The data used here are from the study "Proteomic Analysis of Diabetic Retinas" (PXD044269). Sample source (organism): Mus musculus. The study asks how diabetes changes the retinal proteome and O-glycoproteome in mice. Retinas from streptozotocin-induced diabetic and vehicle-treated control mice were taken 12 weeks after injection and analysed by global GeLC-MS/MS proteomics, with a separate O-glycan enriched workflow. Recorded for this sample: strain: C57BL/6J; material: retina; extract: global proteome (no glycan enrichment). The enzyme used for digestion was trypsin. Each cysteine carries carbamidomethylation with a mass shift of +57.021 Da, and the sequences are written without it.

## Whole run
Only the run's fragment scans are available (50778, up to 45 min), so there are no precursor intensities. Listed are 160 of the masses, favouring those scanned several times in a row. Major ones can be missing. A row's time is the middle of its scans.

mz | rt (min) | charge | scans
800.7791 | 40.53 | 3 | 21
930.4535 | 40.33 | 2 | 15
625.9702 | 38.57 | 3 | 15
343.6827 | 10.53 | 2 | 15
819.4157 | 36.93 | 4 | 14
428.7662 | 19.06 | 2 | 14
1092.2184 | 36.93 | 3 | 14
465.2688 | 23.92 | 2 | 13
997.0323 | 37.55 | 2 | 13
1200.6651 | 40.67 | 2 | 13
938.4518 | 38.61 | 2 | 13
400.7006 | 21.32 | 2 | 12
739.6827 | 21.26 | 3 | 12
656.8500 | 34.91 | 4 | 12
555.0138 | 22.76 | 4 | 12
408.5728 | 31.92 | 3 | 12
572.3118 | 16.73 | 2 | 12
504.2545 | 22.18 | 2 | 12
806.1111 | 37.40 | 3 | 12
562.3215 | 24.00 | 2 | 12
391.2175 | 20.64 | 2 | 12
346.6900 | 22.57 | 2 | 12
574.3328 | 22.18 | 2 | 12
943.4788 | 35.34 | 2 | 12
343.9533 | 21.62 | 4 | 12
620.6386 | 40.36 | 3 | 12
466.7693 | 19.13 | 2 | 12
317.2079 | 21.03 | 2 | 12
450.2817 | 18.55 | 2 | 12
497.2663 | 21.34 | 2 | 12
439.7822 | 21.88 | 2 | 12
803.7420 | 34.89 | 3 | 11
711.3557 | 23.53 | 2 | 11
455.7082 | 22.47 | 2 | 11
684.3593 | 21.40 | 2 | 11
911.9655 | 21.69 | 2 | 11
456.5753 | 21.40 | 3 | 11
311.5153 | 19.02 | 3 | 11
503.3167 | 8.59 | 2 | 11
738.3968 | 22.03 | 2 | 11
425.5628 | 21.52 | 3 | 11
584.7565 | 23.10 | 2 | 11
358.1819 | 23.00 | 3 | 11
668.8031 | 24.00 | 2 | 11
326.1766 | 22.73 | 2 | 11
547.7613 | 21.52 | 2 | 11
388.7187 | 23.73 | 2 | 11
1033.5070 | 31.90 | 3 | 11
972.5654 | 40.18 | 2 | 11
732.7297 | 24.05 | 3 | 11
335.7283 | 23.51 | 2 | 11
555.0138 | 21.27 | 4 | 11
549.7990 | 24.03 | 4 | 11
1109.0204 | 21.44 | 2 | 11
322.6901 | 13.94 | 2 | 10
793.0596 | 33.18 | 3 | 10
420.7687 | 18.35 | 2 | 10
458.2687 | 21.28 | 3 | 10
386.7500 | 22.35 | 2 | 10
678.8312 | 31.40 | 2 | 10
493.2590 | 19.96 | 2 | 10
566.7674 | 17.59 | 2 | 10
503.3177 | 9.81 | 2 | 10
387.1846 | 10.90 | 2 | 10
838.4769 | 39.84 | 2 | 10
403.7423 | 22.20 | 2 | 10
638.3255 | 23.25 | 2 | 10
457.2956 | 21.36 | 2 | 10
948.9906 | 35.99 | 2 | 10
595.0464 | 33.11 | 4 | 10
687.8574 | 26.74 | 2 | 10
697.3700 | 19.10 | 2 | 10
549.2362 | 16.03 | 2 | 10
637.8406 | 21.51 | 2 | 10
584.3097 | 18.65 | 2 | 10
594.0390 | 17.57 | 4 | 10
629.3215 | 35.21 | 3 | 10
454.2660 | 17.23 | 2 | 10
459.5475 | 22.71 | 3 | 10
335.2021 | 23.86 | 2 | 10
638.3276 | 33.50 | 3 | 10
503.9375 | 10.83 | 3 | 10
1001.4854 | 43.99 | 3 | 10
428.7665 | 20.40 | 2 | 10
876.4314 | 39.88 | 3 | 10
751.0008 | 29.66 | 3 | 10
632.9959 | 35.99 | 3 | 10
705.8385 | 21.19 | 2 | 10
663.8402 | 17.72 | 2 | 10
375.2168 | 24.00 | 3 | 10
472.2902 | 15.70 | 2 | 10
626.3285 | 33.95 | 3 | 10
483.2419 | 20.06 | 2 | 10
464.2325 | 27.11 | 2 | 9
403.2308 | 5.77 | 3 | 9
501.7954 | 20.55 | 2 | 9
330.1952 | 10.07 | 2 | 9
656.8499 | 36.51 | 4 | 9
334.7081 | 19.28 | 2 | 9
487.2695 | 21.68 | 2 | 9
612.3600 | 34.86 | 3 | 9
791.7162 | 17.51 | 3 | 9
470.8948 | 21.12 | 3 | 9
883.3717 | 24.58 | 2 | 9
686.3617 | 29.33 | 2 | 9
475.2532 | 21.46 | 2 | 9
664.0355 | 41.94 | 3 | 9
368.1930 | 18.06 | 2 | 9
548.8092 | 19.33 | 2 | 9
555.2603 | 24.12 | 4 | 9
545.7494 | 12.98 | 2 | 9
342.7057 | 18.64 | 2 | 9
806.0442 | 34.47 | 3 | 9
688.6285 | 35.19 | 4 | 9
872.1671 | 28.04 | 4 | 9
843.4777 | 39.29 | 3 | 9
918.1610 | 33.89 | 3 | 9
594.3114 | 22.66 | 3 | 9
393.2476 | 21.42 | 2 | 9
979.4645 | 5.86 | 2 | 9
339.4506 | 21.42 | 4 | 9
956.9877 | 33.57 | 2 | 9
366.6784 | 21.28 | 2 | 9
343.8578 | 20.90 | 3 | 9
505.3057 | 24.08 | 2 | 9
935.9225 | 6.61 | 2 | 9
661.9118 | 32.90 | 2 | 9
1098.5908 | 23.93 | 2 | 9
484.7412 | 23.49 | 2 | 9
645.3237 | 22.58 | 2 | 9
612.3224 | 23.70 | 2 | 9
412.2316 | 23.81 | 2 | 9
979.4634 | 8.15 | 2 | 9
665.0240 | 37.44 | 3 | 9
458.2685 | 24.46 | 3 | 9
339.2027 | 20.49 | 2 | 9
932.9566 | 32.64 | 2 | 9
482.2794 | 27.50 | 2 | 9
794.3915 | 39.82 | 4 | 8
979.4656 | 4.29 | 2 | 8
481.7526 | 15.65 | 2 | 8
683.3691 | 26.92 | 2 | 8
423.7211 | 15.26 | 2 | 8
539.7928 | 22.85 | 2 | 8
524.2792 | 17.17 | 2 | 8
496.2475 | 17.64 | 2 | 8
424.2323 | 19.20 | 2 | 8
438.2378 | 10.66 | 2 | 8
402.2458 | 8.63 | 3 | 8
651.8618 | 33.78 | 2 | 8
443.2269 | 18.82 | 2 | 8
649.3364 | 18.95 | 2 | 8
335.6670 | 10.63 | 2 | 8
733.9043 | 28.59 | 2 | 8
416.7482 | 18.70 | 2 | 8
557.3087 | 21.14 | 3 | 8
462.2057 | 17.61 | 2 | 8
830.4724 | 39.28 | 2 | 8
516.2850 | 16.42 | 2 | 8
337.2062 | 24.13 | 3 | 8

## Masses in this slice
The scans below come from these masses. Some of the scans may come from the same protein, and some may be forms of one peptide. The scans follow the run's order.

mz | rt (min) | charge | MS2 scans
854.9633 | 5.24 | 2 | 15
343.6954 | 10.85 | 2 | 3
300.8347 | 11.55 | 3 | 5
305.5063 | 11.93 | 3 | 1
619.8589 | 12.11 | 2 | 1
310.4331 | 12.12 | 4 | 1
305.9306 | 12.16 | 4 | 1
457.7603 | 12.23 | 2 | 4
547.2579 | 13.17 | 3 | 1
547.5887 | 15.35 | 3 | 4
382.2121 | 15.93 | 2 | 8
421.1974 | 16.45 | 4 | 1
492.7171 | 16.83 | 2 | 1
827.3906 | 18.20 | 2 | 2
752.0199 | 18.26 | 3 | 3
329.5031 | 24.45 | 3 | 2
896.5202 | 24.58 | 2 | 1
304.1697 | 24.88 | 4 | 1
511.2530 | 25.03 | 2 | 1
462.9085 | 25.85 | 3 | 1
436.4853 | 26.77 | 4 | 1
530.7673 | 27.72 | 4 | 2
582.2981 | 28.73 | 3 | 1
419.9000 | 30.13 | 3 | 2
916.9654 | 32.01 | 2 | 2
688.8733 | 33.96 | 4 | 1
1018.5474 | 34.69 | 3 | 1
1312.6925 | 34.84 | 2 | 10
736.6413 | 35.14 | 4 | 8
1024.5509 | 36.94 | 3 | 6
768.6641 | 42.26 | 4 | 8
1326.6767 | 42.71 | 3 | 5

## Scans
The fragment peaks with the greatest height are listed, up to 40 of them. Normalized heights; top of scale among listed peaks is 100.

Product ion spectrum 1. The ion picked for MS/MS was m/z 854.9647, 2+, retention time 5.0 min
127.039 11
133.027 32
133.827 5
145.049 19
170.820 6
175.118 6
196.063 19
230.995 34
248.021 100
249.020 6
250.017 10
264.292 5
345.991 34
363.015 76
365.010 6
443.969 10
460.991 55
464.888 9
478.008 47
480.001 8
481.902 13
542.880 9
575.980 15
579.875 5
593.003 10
Leading candidate: unknown

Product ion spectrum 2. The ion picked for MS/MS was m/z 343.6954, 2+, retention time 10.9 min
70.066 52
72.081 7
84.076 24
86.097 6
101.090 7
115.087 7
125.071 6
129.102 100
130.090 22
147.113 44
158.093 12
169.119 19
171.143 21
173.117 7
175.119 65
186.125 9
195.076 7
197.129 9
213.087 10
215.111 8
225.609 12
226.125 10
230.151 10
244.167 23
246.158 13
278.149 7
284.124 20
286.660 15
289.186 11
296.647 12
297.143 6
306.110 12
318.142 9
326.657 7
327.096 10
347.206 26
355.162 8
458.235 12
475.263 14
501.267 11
Leading candidate: GKPDAAK (0.85)
Protein: High mobility group protein B1 (Hmgb1, P63158)
Labelled peaks:
  129.102 y1-H2O
  70.066 immonium P
  147.113 y1
  501.267 y5
  289.186 y3
  186.125 b2

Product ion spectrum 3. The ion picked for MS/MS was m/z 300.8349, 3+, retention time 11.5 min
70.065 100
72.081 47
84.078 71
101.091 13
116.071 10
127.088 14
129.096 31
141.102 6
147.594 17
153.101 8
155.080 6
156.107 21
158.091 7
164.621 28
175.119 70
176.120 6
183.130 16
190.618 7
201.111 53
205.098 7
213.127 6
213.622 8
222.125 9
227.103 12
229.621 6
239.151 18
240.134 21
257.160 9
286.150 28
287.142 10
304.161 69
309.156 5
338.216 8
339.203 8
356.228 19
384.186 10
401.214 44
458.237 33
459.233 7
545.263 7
Leading candidate: KQVSGPER (0.99)
Protein: Alpha-crystallin B chain (Cryab, P23927)
Labelled peaks:
  70.065 immonium P
  175.119 y1
  304.161 y2
  201.111 y3++
  72.081 immonium V
  401.214 y3
  458.237 y4
  286.150 y2-H2O
  240.134 b2-NH3
  356.228 b3
  239.151 b2-H2O
  127.088 int(GP-CO)
  227.103 int(PE)
  384.186 y3-NH3
  257.160 b2
  338.216 b3-H2O
  339.203 b3-NH3
  213.622 b4-NH3++
  158.091 y1-NH3
  545.263 y5
  213.127 b4-H2O++
  155.080 int(GP)
  229.621 y4++
  176.120 y1 M+1

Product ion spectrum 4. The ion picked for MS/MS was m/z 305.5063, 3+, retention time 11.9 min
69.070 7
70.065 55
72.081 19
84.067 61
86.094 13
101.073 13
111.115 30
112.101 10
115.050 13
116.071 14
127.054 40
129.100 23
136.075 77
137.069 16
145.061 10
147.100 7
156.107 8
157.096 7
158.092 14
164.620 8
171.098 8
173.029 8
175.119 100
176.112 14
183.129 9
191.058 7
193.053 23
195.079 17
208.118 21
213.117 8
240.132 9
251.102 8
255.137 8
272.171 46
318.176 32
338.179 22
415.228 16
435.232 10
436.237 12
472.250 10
Compared with scan 3, the neutral mass is about 14.01 Da heavier. Recurring here: that scan's y1. Shifted by that mass, divided by the ion's charge: scan 3's y2 to 318.176, y3 to 415.228, y3++ to 208.118, y4 to 472.250.
Leading candidate: KQVSGPE[Methyl]R (0.90)
Protein: Alpha-crystallin B chain (Cryab, P23927)
Labelled peaks:
  175.119 y1
  70.065 immonium P
  318.176 y2
  208.118 y3++
  72.081 immonium V
  415.228 y3
  158.092 y1-NH3
  472.250 y4
  240.132 b2-NH3

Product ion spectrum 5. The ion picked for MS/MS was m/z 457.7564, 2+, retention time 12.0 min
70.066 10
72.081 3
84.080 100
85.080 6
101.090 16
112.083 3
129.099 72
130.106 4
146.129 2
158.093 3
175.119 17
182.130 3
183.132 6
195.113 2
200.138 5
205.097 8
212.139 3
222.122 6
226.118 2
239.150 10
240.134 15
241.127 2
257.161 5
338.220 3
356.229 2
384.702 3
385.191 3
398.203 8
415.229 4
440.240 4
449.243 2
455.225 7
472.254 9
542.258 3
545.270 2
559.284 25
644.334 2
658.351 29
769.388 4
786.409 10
Same neutral mass as scan 4, at another charge and at about the same time. Recurring here: that scan's y1, y3 and y4.
Leading candidate: KQVSGPE[Methyl]R (0.90)
Protein: Alpha-crystallin B chain (Cryab, P23927)
Labelled peaks:
  84.080 immonium K-NH3
  658.351 y6
  559.284 y5
  175.119 y1
  240.134 b2-NH3
  786.409 y7
  239.150 b2-H2O
  70.066 immonium P
  472.254 y4
  398.203 y3-NH3
  455.225 y4-NH3
  257.161 b2
  769.388 y7-NH3
  415.229 y3
  158.093 y1-NH3
  338.220 b3-H2O
  72.081 immonium V
  542.258 y5-NH3
  384.702 y7-H2O++
  385.191 y7-NH3++
  449.243 precursor-NH3++
  356.229 b3

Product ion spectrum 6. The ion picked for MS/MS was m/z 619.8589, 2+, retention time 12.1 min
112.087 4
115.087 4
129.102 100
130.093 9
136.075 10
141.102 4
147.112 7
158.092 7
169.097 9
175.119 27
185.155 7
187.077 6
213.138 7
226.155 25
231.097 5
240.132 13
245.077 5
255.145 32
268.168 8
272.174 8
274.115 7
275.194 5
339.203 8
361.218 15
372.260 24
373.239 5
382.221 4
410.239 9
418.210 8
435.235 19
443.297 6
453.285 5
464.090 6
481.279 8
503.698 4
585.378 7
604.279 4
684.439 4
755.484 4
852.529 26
Leading candidate: EEKPAVAAAPKK (0.99)
Protein: Alpha-crystallin B chain (Cryab, P23927)
Labelled peaks:
  129.102 y1-H2O
  852.529 y9
  372.260 y3
  147.112 y1
  443.297 y4
  231.097 a2
  755.484 y8
  684.439 y7

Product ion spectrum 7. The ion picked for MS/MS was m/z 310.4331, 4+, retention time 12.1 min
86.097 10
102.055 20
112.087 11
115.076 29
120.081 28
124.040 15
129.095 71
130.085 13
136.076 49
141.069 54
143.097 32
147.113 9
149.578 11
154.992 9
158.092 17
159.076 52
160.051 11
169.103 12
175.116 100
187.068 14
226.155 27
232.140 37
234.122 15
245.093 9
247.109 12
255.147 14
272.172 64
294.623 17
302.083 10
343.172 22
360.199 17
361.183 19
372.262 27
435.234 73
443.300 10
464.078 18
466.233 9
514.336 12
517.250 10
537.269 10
The same neutral mass as scan 6, at another charge and at about the same time. The peaks in common include that scan's y1, y3 and y4.
Leading candidate: EEKPAVAAAPKK (0.90)
Protein: Alpha-crystallin B chain (Cryab, P23927)
Labelled peaks:
  372.262 y3
  102.055 a1
  130.085 y1-NH3
  514.336 y5
  537.269 b5-H2O
  443.300 y4
  147.113 y1
  466.233 b4-H2O

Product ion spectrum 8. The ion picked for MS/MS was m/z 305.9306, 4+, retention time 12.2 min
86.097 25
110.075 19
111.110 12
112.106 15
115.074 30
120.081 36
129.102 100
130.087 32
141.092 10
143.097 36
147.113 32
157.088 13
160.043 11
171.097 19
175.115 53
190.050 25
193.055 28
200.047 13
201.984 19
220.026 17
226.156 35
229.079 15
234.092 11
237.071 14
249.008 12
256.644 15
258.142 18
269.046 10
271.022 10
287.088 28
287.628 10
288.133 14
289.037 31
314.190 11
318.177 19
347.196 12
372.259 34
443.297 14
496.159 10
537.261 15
Leading candidate: [Glu->pyro-Glu]-EEKPAVAAAPKK (0.30)
Protein: Alpha-crystallin B chain (Cryab, P23927), if the peptide is right
Labelled peaks:
  129.102 y1-H2O
  372.259 y3
  147.113 y1
  130.087 y1-NH3
  537.261 b5
  443.297 y4

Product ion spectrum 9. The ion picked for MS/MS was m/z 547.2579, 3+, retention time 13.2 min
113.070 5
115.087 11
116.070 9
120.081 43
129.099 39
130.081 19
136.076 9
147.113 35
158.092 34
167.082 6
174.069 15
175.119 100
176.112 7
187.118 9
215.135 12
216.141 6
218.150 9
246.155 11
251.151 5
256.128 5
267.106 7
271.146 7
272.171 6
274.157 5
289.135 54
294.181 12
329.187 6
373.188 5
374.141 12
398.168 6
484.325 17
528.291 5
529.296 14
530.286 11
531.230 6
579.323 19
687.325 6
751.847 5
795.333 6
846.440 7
Leading candidate: HEERQDEHGFISR (0.90)
Protein: Alpha-crystallin B chain (Cryab, P23927)
Labelled peaks:
  175.119 y1
  120.081 immonium F
  158.092 y1-NH3
  579.323 y5
  267.106 b2
  795.333 b6
  398.168 b6++
  531.230 b8++
  687.325 y11++
  751.847 y12++

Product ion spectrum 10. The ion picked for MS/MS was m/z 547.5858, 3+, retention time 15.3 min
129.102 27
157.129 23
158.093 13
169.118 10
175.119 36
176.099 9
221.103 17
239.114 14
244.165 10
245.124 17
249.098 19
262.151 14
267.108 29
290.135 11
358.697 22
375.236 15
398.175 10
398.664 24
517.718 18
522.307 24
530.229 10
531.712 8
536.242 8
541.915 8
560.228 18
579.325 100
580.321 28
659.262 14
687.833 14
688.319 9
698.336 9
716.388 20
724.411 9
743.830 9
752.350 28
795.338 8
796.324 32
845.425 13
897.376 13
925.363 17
Compared with scan 9, this peptide measures about 0.98 Da heavier. Shared peaks include scan 9's b2, y1 and y5. Shifted by that mass, divided by the ion's charge: scan 9's b6 to 796.324, b6++ to 398.664, b8++ to 531.712, y11++ to 687.833, y12++ to 752.350.
Leading candidate: HEERQ[Deamidated]DEHGFISR (0.95)
Protein: Alpha-crystallin B chain (Cryab, P23927)
Labelled peaks:
  579.325 y5
  175.119 y1
  796.324 b6
  267.108 b2
  752.350 y12++
  398.664 b6++
  522.307 y4
  358.697 y6++
  716.388 y6
  249.098 b2-H2O
  560.228 b9++
  925.363 b7
  245.124 y2-NH3
  375.236 y3
  239.114 a2
  687.833 y11++
  262.151 y2
  158.093 y1-NH3
  897.376 a7
  845.425 y7
  743.830 y12-NH3++
  531.712 b8++
  536.242 y9-H2O++
  541.915 precursor-NH3+++

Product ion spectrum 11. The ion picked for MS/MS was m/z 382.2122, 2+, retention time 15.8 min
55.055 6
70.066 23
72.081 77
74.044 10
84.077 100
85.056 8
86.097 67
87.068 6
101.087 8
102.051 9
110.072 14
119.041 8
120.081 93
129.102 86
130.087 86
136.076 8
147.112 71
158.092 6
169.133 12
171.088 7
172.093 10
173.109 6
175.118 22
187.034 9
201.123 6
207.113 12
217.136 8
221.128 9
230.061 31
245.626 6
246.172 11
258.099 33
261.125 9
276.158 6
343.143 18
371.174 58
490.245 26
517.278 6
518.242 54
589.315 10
Leading candidate: no peptide assigned

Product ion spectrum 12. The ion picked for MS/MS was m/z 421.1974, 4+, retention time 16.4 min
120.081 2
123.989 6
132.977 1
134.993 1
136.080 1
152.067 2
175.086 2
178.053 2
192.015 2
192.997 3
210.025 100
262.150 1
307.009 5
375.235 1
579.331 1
Leading candidate: [Acetyl]-HEERQDEHGFISR (0.30)
Protein: Alpha-crystallin B chain (Cryab, P23927), if the peptide is right
Labelled peaks:
  120.081 immonium F
  375.235 y3
  262.150 y2
  579.331 y5

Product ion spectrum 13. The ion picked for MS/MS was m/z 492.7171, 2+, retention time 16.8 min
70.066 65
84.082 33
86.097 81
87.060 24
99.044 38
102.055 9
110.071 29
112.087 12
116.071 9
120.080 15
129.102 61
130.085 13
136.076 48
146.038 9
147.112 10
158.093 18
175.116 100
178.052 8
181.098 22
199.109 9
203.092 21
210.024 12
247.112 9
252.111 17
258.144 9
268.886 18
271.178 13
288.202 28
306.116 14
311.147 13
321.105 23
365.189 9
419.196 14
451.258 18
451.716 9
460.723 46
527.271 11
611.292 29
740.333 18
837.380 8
Leading candidate: M[Oxidation]PECYIR (0.99)
Protein: U6 snRNA-associated Sm-like protein LSm4 (Lsm4, Q9QXA5)
Labelled peaks:
  175.116 y1
  86.097 immonium L/I
  70.066 immonium P
  136.076 immonium Y
  611.292 y4
  288.202 y2
  181.098 b2-CH4SO
  451.258 y3
  740.333 y5
  158.093 y1-NH3
  419.196 y6++
  271.178 y2-NH3
  112.087 immonium R-NH3
  102.055 immonium E
  837.380 y6

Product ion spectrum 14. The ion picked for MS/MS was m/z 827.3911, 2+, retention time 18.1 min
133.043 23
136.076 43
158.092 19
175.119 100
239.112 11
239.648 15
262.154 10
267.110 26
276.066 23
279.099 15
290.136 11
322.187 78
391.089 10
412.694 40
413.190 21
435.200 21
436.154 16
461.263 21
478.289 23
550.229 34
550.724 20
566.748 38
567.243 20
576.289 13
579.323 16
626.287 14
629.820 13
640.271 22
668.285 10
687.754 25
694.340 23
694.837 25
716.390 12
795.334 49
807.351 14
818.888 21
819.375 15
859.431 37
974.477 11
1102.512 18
Compared with scan 9, this peptide measures about 14.02 Da heavier. Shared peaks include that scan's b2, b6, y1 and y5. Moved by the same mass, divided by the ion's charge: scan 9's y11++ to 694.340.
Leading candidate: HEERQDE[Methyl]HGFISR (0.90)
Protein: Alpha-crystallin B chain (Cryab, P23927)
Labelled peaks:
  175.119 y1
  795.334 b6
  566.748 b9++
  859.431 y7
  267.110 b2
  694.837 y11++ M+1
  694.340 y11++
  640.271 b10++
  818.888 precursor-NH3++
  158.092 y1-NH3
  1102.512 y9
  579.323 y5
  629.820 y10++
  716.390 y6
  239.112 a2
  974.477 y8
  262.154 y2

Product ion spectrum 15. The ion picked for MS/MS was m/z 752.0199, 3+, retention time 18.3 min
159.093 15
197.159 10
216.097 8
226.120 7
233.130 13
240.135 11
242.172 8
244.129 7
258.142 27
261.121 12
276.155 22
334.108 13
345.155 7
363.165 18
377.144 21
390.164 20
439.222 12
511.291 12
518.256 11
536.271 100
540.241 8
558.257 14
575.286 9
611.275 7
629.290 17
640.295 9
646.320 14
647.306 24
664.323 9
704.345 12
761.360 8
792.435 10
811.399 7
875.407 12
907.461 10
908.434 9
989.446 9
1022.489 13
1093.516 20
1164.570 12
Leading candidate: KLGEM[Oxidation]WNNTAADDKQPYEK (0.99)
Protein: High mobility group protein B1 (Hmgb1, P63158)
Labelled peaks:
  536.271 y4
  258.142 y2-H2O
  647.306 y5-NH3
  276.155 y2
  1093.516 y9
  390.164 int(PYE)
  159.093 immonium W
  646.320 y5-H2O
  558.257 b5-NH3
  233.130 int(PY-CO)
  334.108 int(GEM[Oxidation])
  1022.489 y8
  1164.570 y10
  439.222 y3
  261.121 int(PY)
  511.291 b5-CH4SO
  875.407 b7
  518.256 y4-H2O
  907.461 y7
  792.435 y6
  575.286 b5
  908.434 b16++
  989.446 b8
  664.323 y5
  216.097 int(NT)
  761.360 b6
  244.129 int(DK)
  226.120 int(QP)

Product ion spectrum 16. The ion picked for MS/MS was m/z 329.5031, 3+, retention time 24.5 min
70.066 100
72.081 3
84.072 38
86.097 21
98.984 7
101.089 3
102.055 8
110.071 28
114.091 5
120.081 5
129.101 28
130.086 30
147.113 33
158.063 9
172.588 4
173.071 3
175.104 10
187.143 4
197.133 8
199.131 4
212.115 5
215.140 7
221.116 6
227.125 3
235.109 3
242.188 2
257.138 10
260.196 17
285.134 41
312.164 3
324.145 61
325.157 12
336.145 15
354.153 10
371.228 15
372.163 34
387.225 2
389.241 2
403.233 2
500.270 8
Leading candidate: HFSPEELK (0.99)
Protein: Alpha-crystallin B chain (Cryab, P23927)
Labelled peaks:
  70.066 immonium P
  285.134 b2
  372.163 b3
  147.113 y1
  130.086 y1-NH3
  129.101 y1-H2O
  110.071 immonium H
  86.097 immonium L/I
  260.196 y2
  371.228 y3-H2O
  257.138 a2
  354.153 b3-H2O
  500.270 y4-H2O
  102.055 immonium E
  120.081 immonium F
  235.109 b4++
  242.188 y2-H2O
  389.241 y3

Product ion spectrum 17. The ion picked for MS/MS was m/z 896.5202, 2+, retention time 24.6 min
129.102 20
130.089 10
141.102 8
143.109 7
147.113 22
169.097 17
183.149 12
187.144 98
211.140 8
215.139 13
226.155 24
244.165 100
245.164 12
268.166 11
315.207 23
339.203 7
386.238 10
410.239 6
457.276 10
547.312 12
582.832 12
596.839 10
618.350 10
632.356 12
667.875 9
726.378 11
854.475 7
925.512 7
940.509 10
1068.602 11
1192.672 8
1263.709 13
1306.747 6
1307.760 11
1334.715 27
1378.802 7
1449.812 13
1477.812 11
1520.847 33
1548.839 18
Leading candidate: TIPITREEKPAVAAAPK (0.99)
Protein: Alpha-crystallin B chain (Cryab, P23927)
Labelled peaks:
  244.165 y2
  187.144 a2
  226.155 y2-H2O
  147.113 y1
  129.102 y1-H2O
  169.097 int(PA)
  215.139 b2
  1068.602 b9
  726.378 int(PITREE)
  268.166 int(PAV)
  457.276 y5
  386.238 y4
  940.509 b8
  141.102 int(PA-CO)
  339.203 int(PAVA)
  410.239 int(PAVAA)

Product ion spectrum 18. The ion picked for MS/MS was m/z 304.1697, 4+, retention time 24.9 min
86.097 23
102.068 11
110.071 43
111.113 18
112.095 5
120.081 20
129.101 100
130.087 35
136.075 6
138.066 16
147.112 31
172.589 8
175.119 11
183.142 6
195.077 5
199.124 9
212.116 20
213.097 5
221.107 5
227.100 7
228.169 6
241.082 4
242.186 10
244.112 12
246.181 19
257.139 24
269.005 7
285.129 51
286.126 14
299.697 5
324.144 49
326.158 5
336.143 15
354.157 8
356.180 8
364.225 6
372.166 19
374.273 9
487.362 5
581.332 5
Compared with scan 16, the neutral mass is about 227.16 Da heavier. The peaks in common include scan 16's b2, b3 and y1. Shifted by that mass: scan 16's y2 to 487.362 (y4 here).
Leading candidate: HFSPEELKVK (0.99)
Protein: Alpha-crystallin B chain (Cryab, P23927)
Labelled peaks:
  129.101 y1-H2O
  285.129 b2
  110.071 immonium H
  130.087 y1-NH3
  147.112 y1
  257.139 a2
  86.097 immonium L/I
  120.081 immonium F
  246.181 y2
  372.166 b3
  242.186 int(LK)
  374.273 y3
  354.157 b3-H2O
  364.225 y6-H2O++
  228.169 y2-H2O
  299.697 y5-H2O++
  487.362 y4

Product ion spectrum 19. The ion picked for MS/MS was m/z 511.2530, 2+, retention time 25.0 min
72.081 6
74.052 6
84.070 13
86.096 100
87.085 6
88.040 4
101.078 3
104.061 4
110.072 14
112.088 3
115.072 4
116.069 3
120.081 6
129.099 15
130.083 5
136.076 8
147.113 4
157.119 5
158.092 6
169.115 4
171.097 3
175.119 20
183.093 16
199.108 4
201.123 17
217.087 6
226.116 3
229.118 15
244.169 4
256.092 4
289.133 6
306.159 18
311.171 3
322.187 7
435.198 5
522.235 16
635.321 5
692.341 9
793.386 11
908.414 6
Leading candidate: IDTGLSEMR (0.99)
Protein: Alpha-crystallin B chain (Cryab, P23927)
Labelled peaks:
  86.096 immonium L/I
  175.119 y1
  306.159 y2
  201.123 a2
  522.235 y4
  229.118 b2
  793.386 y7
  692.341 y6
  158.092 y1-NH3
  908.414 y8
  289.133 y2-NH3
  635.321 y5
  435.198 y3
  88.040 immonium D
  112.088 immonium R-NH3

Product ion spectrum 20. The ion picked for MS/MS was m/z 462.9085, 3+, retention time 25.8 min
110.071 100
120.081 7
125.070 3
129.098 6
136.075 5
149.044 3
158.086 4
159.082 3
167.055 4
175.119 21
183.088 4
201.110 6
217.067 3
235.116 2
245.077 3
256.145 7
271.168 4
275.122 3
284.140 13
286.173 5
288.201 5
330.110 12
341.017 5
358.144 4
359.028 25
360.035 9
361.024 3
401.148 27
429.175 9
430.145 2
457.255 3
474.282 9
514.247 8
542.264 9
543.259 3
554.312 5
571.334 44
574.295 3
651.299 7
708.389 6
Leading candidate: M[Oxidation]D[Dehydrated]IAIHHPWIR (0.85)
Protein: Alpha-crystallin B chain (Cryab, P23927)
Labelled peaks:
  110.071 immonium H
  571.334 y4
  175.119 y1
  284.140 int(PW)
  429.175 b4
  542.264 b5
  474.282 y3
  256.145 int(PW-CO)
  708.389 y5
  554.312 y4-NH3
  288.201 y2
  286.173 y4++
  358.144 b3
  457.255 y3-NH3
  217.067 a2
  275.122 int(HH)

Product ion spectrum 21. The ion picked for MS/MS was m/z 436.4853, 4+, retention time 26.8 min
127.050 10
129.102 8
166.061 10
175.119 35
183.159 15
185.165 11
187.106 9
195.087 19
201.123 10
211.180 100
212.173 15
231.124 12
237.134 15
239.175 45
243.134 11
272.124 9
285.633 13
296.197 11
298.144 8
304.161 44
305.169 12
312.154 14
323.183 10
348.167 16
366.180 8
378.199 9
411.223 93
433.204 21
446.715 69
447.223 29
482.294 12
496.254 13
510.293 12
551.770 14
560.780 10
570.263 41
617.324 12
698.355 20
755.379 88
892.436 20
Leading candidate: [Delta:H(2)C(2)]-VLGDVIEVHGKHEER (0.85)
Protein: Alpha-crystallin B chain (Cryab, P23927)
Labelled peaks:
  211.180 a2
  411.223 b4
  755.379 y6
  239.175 b2
  304.161 y2
  570.263 y4
  175.119 y1
  433.204 y3
  892.436 y7
  698.355 y5
  195.087 int(HG)
  348.167 int(EVH-H2O)
  237.134 int(VH)
  551.770 y9-H2O++
  285.633 y4++
  496.254 y8++
  617.324 y10++
  482.294 a5
  510.293 b5
  243.134 int(IE)
  296.197 b3
  323.183 int(HGK)
  560.780 y9++
  378.199 y6++
  272.124 int(GDV)
  366.180 int(EVH)

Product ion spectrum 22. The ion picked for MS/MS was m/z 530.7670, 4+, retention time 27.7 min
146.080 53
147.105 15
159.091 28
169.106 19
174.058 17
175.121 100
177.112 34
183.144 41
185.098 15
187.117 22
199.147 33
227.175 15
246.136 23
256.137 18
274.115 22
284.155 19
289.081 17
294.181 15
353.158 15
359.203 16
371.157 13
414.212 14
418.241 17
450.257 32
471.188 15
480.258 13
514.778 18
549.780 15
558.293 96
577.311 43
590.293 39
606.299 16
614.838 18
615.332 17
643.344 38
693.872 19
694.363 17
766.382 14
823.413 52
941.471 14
Leading candidate: APSWIDTGLSEM[Oxidation]RLEKDR (0.60)
Protein: Alpha-crystallin B chain (Cryab, P23927), if the peptide is right
Labelled peaks:
  175.121 y1
  558.293 y9-CH4SO++
  590.293 y9++
  643.344 y5-NH3
  159.091 immonium W
  418.241 y3
  941.471 b9

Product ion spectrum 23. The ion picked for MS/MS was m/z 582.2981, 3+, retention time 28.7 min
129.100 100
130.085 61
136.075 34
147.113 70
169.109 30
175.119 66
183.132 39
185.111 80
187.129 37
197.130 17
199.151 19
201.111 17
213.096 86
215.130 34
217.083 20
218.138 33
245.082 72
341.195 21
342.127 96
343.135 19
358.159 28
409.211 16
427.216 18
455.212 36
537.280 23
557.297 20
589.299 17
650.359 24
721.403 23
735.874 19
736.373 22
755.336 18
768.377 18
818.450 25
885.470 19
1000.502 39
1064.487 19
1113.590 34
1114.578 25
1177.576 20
Leading candidate: IPDEIIDM[Oxidation]VREEAAK (0.90)
Protein: U6 snRNA-associated Sm-like protein LSm4 (Lsm4, Q9QXA5)
Labelled peaks:
  129.100 y1-H2O
  147.113 y1
  130.085 y1-NH3
  1000.502 y9-CH4SO
  455.212 b4
  1113.590 y10-CH4SO
  557.297 y10-CH4SO++
  1177.576 y10
  1064.487 y9
  885.470 y8-CH4SO
  427.216 a4
  589.299 y10++

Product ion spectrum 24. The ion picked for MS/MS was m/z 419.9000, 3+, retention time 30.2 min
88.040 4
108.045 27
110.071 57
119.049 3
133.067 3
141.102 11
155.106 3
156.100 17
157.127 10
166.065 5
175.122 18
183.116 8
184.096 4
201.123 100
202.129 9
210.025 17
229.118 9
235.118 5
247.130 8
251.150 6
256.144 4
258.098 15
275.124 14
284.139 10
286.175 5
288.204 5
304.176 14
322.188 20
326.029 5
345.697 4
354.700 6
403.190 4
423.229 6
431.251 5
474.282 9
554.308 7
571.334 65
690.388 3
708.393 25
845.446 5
Relative to scan 20, the neutral mass is about 129.03 Da lighter. The peaks in common include that scan's y1, y2, y3, y4 and y5. Moved by the same mass: scan 20's b3 to 229.118 (b2 here).
Leading candidate: DIAIHHPWIR (0.99)
Protein: Alpha-crystallin B chain (Cryab, P23927)
Labelled peaks:
  201.123 a2
  571.334 y4
  110.071 immonium H
  708.393 y5
  322.188 int(AIH)
  175.122 y1
  275.124 int(HH)
  284.139 int(PW)
  229.118 b2
  474.282 y3
  202.129 a2 M+1
  247.130 int(HH-CO)
  554.308 y4-NH3
  354.700 y5++
  251.150 int(IH)
  423.229 y6++
  845.446 y6
  288.204 y2
  235.118 int(HP)
  88.040 a1
  256.144 int(PW-CO)

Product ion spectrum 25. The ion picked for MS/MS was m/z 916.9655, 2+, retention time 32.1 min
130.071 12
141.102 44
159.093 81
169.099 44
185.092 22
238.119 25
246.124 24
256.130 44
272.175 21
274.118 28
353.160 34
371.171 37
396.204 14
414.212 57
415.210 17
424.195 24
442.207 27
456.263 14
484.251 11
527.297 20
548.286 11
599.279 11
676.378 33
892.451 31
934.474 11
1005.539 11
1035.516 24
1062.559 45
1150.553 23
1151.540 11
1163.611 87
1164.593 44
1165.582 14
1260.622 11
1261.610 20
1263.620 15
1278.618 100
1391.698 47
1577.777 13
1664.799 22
Leading candidate: APSWIDTGLSEMRLEK (0.99)
Protein: Alpha-crystallin B chain (Cryab, P23927)
Labelled peaks:
  1278.618 y11
  1163.611 y10
  159.093 immonium W
  414.212 a4
  1391.698 y12
  1062.559 y9
  169.099 b2
  256.130 b3
  141.102 a2
  371.171 int(PSW)
  353.160 int(PSW-H2O)
  676.378 y5
  892.451 y7
  274.118 int(SW)
  442.207 b4
  238.119 b3-H2O
  424.195 b4-H2O
  246.124 int(SW-CO)
  1664.799 y14
  185.092 int(PS)
  1261.610 y11-NH3
  1577.777 y13
  599.279 int(PSWID)
  1005.539 y8
  484.251 int(PSWI)
  1260.622 y11-H2O

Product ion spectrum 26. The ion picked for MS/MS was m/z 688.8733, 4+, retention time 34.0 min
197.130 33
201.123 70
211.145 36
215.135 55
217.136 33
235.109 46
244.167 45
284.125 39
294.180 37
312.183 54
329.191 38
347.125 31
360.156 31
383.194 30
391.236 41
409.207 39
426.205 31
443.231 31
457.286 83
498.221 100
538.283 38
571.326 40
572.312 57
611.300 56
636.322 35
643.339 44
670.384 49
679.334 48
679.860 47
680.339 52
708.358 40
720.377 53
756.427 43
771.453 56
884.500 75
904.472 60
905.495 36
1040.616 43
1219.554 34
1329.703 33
Leading candidate: IPADVDPLTITSSLSSDGVLTVNGPRK (0.90)
Protein: Alpha-crystallin B chain (Cryab, P23927)
Labelled peaks:
  498.221 int(PADVD)
  457.286 y4
  904.472 b9-H2O
  611.300 b6
  771.453 y7
  756.427 y15-H2O++
  1040.616 y10
  708.358 b7
  571.326 y5
  284.125 int(PAD)
  211.145 b2
  1329.703 y13
  383.194 int(PADV)

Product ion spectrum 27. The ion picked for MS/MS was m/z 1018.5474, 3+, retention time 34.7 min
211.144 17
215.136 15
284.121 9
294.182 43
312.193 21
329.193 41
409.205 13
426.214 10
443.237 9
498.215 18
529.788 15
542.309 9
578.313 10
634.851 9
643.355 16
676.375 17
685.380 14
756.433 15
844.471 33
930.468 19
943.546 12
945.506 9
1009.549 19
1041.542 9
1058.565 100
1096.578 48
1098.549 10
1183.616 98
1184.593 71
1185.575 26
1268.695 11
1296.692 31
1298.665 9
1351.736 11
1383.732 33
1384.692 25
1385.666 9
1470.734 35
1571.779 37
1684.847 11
Leading candidate: KYRIPADVDPLTITSSLSSD[Dehydrated]GVLTVNGPR (0.85)
Protein: Alpha-crystallin B chain (Cryab, P23927)
Labelled peaks:
  1058.565 b9
  1183.616 y12
  1096.578 y11
  294.182 int(PLT-H2O)
  329.193 y3
  1571.779 y16
  1470.734 y15
  844.471 b7
  1383.732 y14
  1296.692 y13
  312.193 int(PLT)
  1009.549 y10
  676.375 b12-H2O++
  211.144 int(IP)
  643.355 y6
  529.788 b9++
  756.433 y7
  685.380 b12++
  943.546 b8
  1351.736 b12-H2O
  1268.695 b11
  578.313 b10++
  426.214 y4-NH3
  1041.542 b9-NH3
  443.237 y4
  634.851 b11++
  542.309 y5

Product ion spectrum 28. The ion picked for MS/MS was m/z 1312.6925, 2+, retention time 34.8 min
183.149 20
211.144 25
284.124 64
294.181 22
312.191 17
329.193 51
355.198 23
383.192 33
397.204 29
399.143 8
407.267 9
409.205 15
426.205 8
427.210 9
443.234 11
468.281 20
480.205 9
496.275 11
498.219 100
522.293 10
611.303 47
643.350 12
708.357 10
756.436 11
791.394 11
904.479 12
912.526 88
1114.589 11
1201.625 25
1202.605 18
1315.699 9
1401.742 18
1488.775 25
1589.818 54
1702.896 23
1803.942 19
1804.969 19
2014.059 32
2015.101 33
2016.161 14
Compared with scan 26, the neutral mass is about 128.09 Da lighter. Recurring here: that scan's b2, b6 and b7. Shifted by that mass: scan 26's y4 to 329.193 (y3 here), y5 to 443.234 (y4 here), y7 to 643.350 (y6 here), y10 to 912.526 (y9 here), y13 to 1201.625 (y12 here).
Leading candidate: IPADVDPLTITSSLSSDGVLTVNGPR (0.99)
Protein: Alpha-crystallin B chain (Cryab, P23927)
Labelled peaks:
  498.219 int(PADVD)
  912.526 y9
  284.124 int(PAD)
  1589.818 y16
  329.193 y3
  611.303 b6
  383.192 int(PADV)
  2014.059 y20
  397.204 b4
  211.144 b2
  1488.775 y15
  1201.625 y12
  1702.896 y17
  294.181 int(PLT-H2O)
  183.149 a2
  468.281 a5
  1803.942 y18
  1401.742 y14
  312.191 int(PLT)
  643.350 y6
  904.479 b9-H2O
  756.436 y7
  443.234 y4
  496.275 b5
  1114.589 y11
  708.357 b7
  426.205 y4-NH3

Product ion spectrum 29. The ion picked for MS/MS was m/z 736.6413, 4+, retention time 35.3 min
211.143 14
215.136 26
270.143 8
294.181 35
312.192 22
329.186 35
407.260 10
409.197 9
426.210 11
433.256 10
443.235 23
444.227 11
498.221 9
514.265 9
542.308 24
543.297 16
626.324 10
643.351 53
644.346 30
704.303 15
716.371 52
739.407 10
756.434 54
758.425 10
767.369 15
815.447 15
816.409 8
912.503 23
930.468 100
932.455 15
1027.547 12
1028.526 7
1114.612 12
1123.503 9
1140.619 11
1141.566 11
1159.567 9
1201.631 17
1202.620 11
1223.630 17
Relative to scan 28, this peptide measures about 319.17 Da heavier. Shared peaks include that scan's y4, y6, y7 and y12. Moved by the same mass: scan 28's b4 to 716.371 (b6 here), b5 to 815.447 (b7 here), b6 to 930.468 (b8 here).
Leading candidate: YRIPADVDPLTITSSLSSDGVLTVNGPR (0.90)
Protein: Alpha-crystallin B chain (Cryab, P23927)
Labelled peaks:
  930.468 b8
  756.434 y7
  643.351 y6
  716.371 b6
  294.181 int(PLT-H2O)
  542.308 y5
  443.235 y4
  312.192 int(PLT)
  1201.631 y12
  1223.630 b11-H2O
  815.447 b7
  211.143 int(IP)
  1027.547 y10
  1114.612 y22++
  426.210 y4-NH3
  1140.619 b10
  626.324 y6-NH3
  433.256 b3
  739.407 y7-NH3
  498.221 int(PADVD)
  514.265 b9++

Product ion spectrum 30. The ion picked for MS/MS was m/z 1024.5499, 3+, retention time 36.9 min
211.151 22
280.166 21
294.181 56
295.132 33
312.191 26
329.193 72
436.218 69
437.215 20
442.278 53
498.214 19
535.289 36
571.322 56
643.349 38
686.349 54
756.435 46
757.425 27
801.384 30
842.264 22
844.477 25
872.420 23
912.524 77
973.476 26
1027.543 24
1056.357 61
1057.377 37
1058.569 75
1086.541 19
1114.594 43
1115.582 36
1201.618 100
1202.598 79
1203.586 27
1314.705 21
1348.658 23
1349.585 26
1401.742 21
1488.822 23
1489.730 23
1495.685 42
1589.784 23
Relative to scan 27, the neutral mass is about 18.01 Da heavier. Recurring here: that scan's b7, b9, y3, y6 and y7. Shifted by that mass: that scan's y10 to 1027.543, y11 to 1114.594, y12 to 1201.618, y13 to 1314.705, y14 to 1401.742.
Leading candidate: KYRIPADVDPLTITSSLSSDGVLTVNGPR (0.90)
Protein: Alpha-crystallin B chain (Cryab, P23927)
Labelled peaks:
  1201.618 y12
  912.524 y9
  1058.569 b9
  329.193 y3
  294.181 int(PLT-H2O)
  756.435 y7
  1114.594 y11
  643.349 y6
  312.191 int(PLT)
  844.477 b7
  1027.543 y10
  1589.784 y16
  1314.705 y13
  1401.742 y14

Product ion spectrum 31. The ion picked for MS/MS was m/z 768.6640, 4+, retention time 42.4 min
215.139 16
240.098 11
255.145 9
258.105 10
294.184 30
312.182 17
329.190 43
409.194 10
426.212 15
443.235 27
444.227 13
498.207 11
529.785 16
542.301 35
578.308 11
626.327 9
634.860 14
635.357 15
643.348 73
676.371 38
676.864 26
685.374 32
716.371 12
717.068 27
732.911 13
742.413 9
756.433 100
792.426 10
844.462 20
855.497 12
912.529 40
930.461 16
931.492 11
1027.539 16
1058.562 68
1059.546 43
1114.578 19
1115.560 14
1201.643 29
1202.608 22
Same neutral mass as scan 30, at another charge, but 6 min later. Shared peaks include that scan's b7, b9, y3, y6, y7, y9, y10 and y11.
Leading candidate: KYRIPADVDPLTITSSLSSDGVLTVNGPR (0.99)
Protein: Alpha-crystallin B chain (Cryab, P23927)
Labelled peaks:
  756.433 y7
  643.348 y6
  1058.562 b9
  329.190 y3
  912.529 y9
  676.371 b12-H2O++
  542.301 y5
  685.374 b12++
  443.235 y4
  676.864 b12-NH3++
  844.462 b7
  1114.578 y11
  529.785 b9++
  215.139 int(LT)
  1027.539 y10
  426.212 y4-NH3
  635.357 b11++ M+1
  634.860 b11++
  732.911 b13-H2O++
  855.497 y8
  578.308 b10++
  792.426 b14++
  255.145 y2-NH3
  626.327 y6-NH3

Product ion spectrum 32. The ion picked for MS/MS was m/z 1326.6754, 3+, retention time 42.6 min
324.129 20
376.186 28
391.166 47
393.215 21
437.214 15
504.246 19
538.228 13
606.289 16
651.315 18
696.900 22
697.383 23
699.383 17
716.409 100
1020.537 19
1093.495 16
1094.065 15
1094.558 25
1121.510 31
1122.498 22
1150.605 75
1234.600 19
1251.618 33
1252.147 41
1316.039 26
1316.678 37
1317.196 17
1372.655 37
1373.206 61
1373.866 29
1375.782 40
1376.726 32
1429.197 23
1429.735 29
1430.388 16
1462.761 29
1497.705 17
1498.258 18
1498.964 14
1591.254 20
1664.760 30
Leading candidate: LFDQFFGEHLLESDLFSTATSLSPFYLRPPSFLR (0.90)
Protein: Alpha-crystallin B chain (Cryab, P23927)
Labelled peaks:
  716.409 y6
  1150.605 y20++
  1121.510 b9
  1462.761 y12-NH3
  376.186 b3
  1094.558 y19++ M+1
  696.900 y11++
  324.129 int(GEH)
  504.246 b4
  1020.537 y18++
  1234.600 b10
  651.315 b5
  699.383 y6-NH3
  1094.065 y19++
  437.214 int(GEHL)
  538.228 int(FDQF)

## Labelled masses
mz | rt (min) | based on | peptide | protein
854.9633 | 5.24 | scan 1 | not assigned | -
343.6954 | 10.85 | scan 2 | GKPDAAK | Hmgb1
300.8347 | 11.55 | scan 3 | KQVSGPER | Cryab
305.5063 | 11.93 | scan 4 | KQVSGPE[Methyl]R | Cryab
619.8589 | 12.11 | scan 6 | EEKPAVAAAPKK | Cryab
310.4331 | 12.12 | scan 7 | EEKPAVAAAPKK | Cryab
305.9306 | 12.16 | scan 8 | [Glu->pyro-Glu]-EEKPAVAAAPKK (only a guess) | Cryab, if the peptide is right
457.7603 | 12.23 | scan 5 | KQVSGPE[Methyl]R | Cryab
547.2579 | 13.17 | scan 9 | HEERQDEHGFISR | Cryab
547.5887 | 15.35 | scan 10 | HEERQ[Deamidated]DEHGFISR | Cryab
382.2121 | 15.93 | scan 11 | not assigned | -
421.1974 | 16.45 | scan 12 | [Acetyl]-HEERQDEHGFISR (only a guess) | Cryab, if the peptide is right
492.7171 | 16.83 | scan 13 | M[Oxidation]PECYIR | Lsm4
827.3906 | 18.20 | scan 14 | HEERQDE[Methyl]HGFISR | Cryab
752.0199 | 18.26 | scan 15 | KLGEM[Oxidation]WNNTAADDKQPYEK | Hmgb1
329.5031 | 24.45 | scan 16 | HFSPEELK | Cryab
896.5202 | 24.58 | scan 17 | TIPITREEKPAVAAAPK | Cryab
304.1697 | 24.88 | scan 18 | HFSPEELKVK | Cryab
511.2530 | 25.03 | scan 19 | IDTGLSEMR | Cryab
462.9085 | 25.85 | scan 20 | M[Oxidation]D[Dehydrated]IAIHHPWIR | Cryab
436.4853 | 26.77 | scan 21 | [Delta:H(2)C(2)]-VLGDVIEVHGKHEER | Cryab
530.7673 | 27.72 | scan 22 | APSWIDTGLSEM[Oxidation]RLEKDR (uncertain) | Cryab, if the peptide is right
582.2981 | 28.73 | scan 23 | IPDEIIDM[Oxidation]VREEAAK | Lsm4
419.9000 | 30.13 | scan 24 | DIAIHHPWIR | Cryab
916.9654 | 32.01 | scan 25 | APSWIDTGLSEMRLEK | Cryab
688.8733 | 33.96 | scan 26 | IPADVDPLTITSSLSSDGVLTVNGPRK | Cryab
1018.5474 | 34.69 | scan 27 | KYRIPADVDPLTITSSLSSD[Dehydrated]GVLTVNGPR | Cryab
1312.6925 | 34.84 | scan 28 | IPADVDPLTITSSLSSDGVLTVNGPR | Cryab
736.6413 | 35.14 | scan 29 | YRIPADVDPLTITSSLSSDGVLTVNGPR | Cryab
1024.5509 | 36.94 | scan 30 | KYRIPADVDPLTITSSLSSDGVLTVNGPR | Cryab
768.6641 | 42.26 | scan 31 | KYRIPADVDPLTITSSLSSDGVLTVNGPR | Cryab
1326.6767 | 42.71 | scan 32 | LFDQFFGEHLLESDLFSTATSLSPFYLRPPSFLR | Cryab

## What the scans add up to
- Scans 2 and 15: 2 peptides of High mobility group protein B1 (Hmgb1, P63158). These scans cover residues 128-146 and 166-172 of its 215 residues.
- Scans 3, 4, 5, 6, 7, 9, 10, 14, 16, 17, 18, 19, 20, 21, 24, 25, 26, 27, 28, 29, 30, 31 and 32: 16 peptides of Alpha-crystallin B chain (Cryab, P23927). These scans cover residues 1-11, 23-72, 83-116 and 121-175 of its 175 residues. Scans 8, 12 and 22 may belong here too.
- Scans 13 and 23: 2 peptides of U6 snRNA-associated Sm-like protein LSm4 (Lsm4, Q9QXA5). These scans cover residues 56-62 and 71-85 of its 137 residues.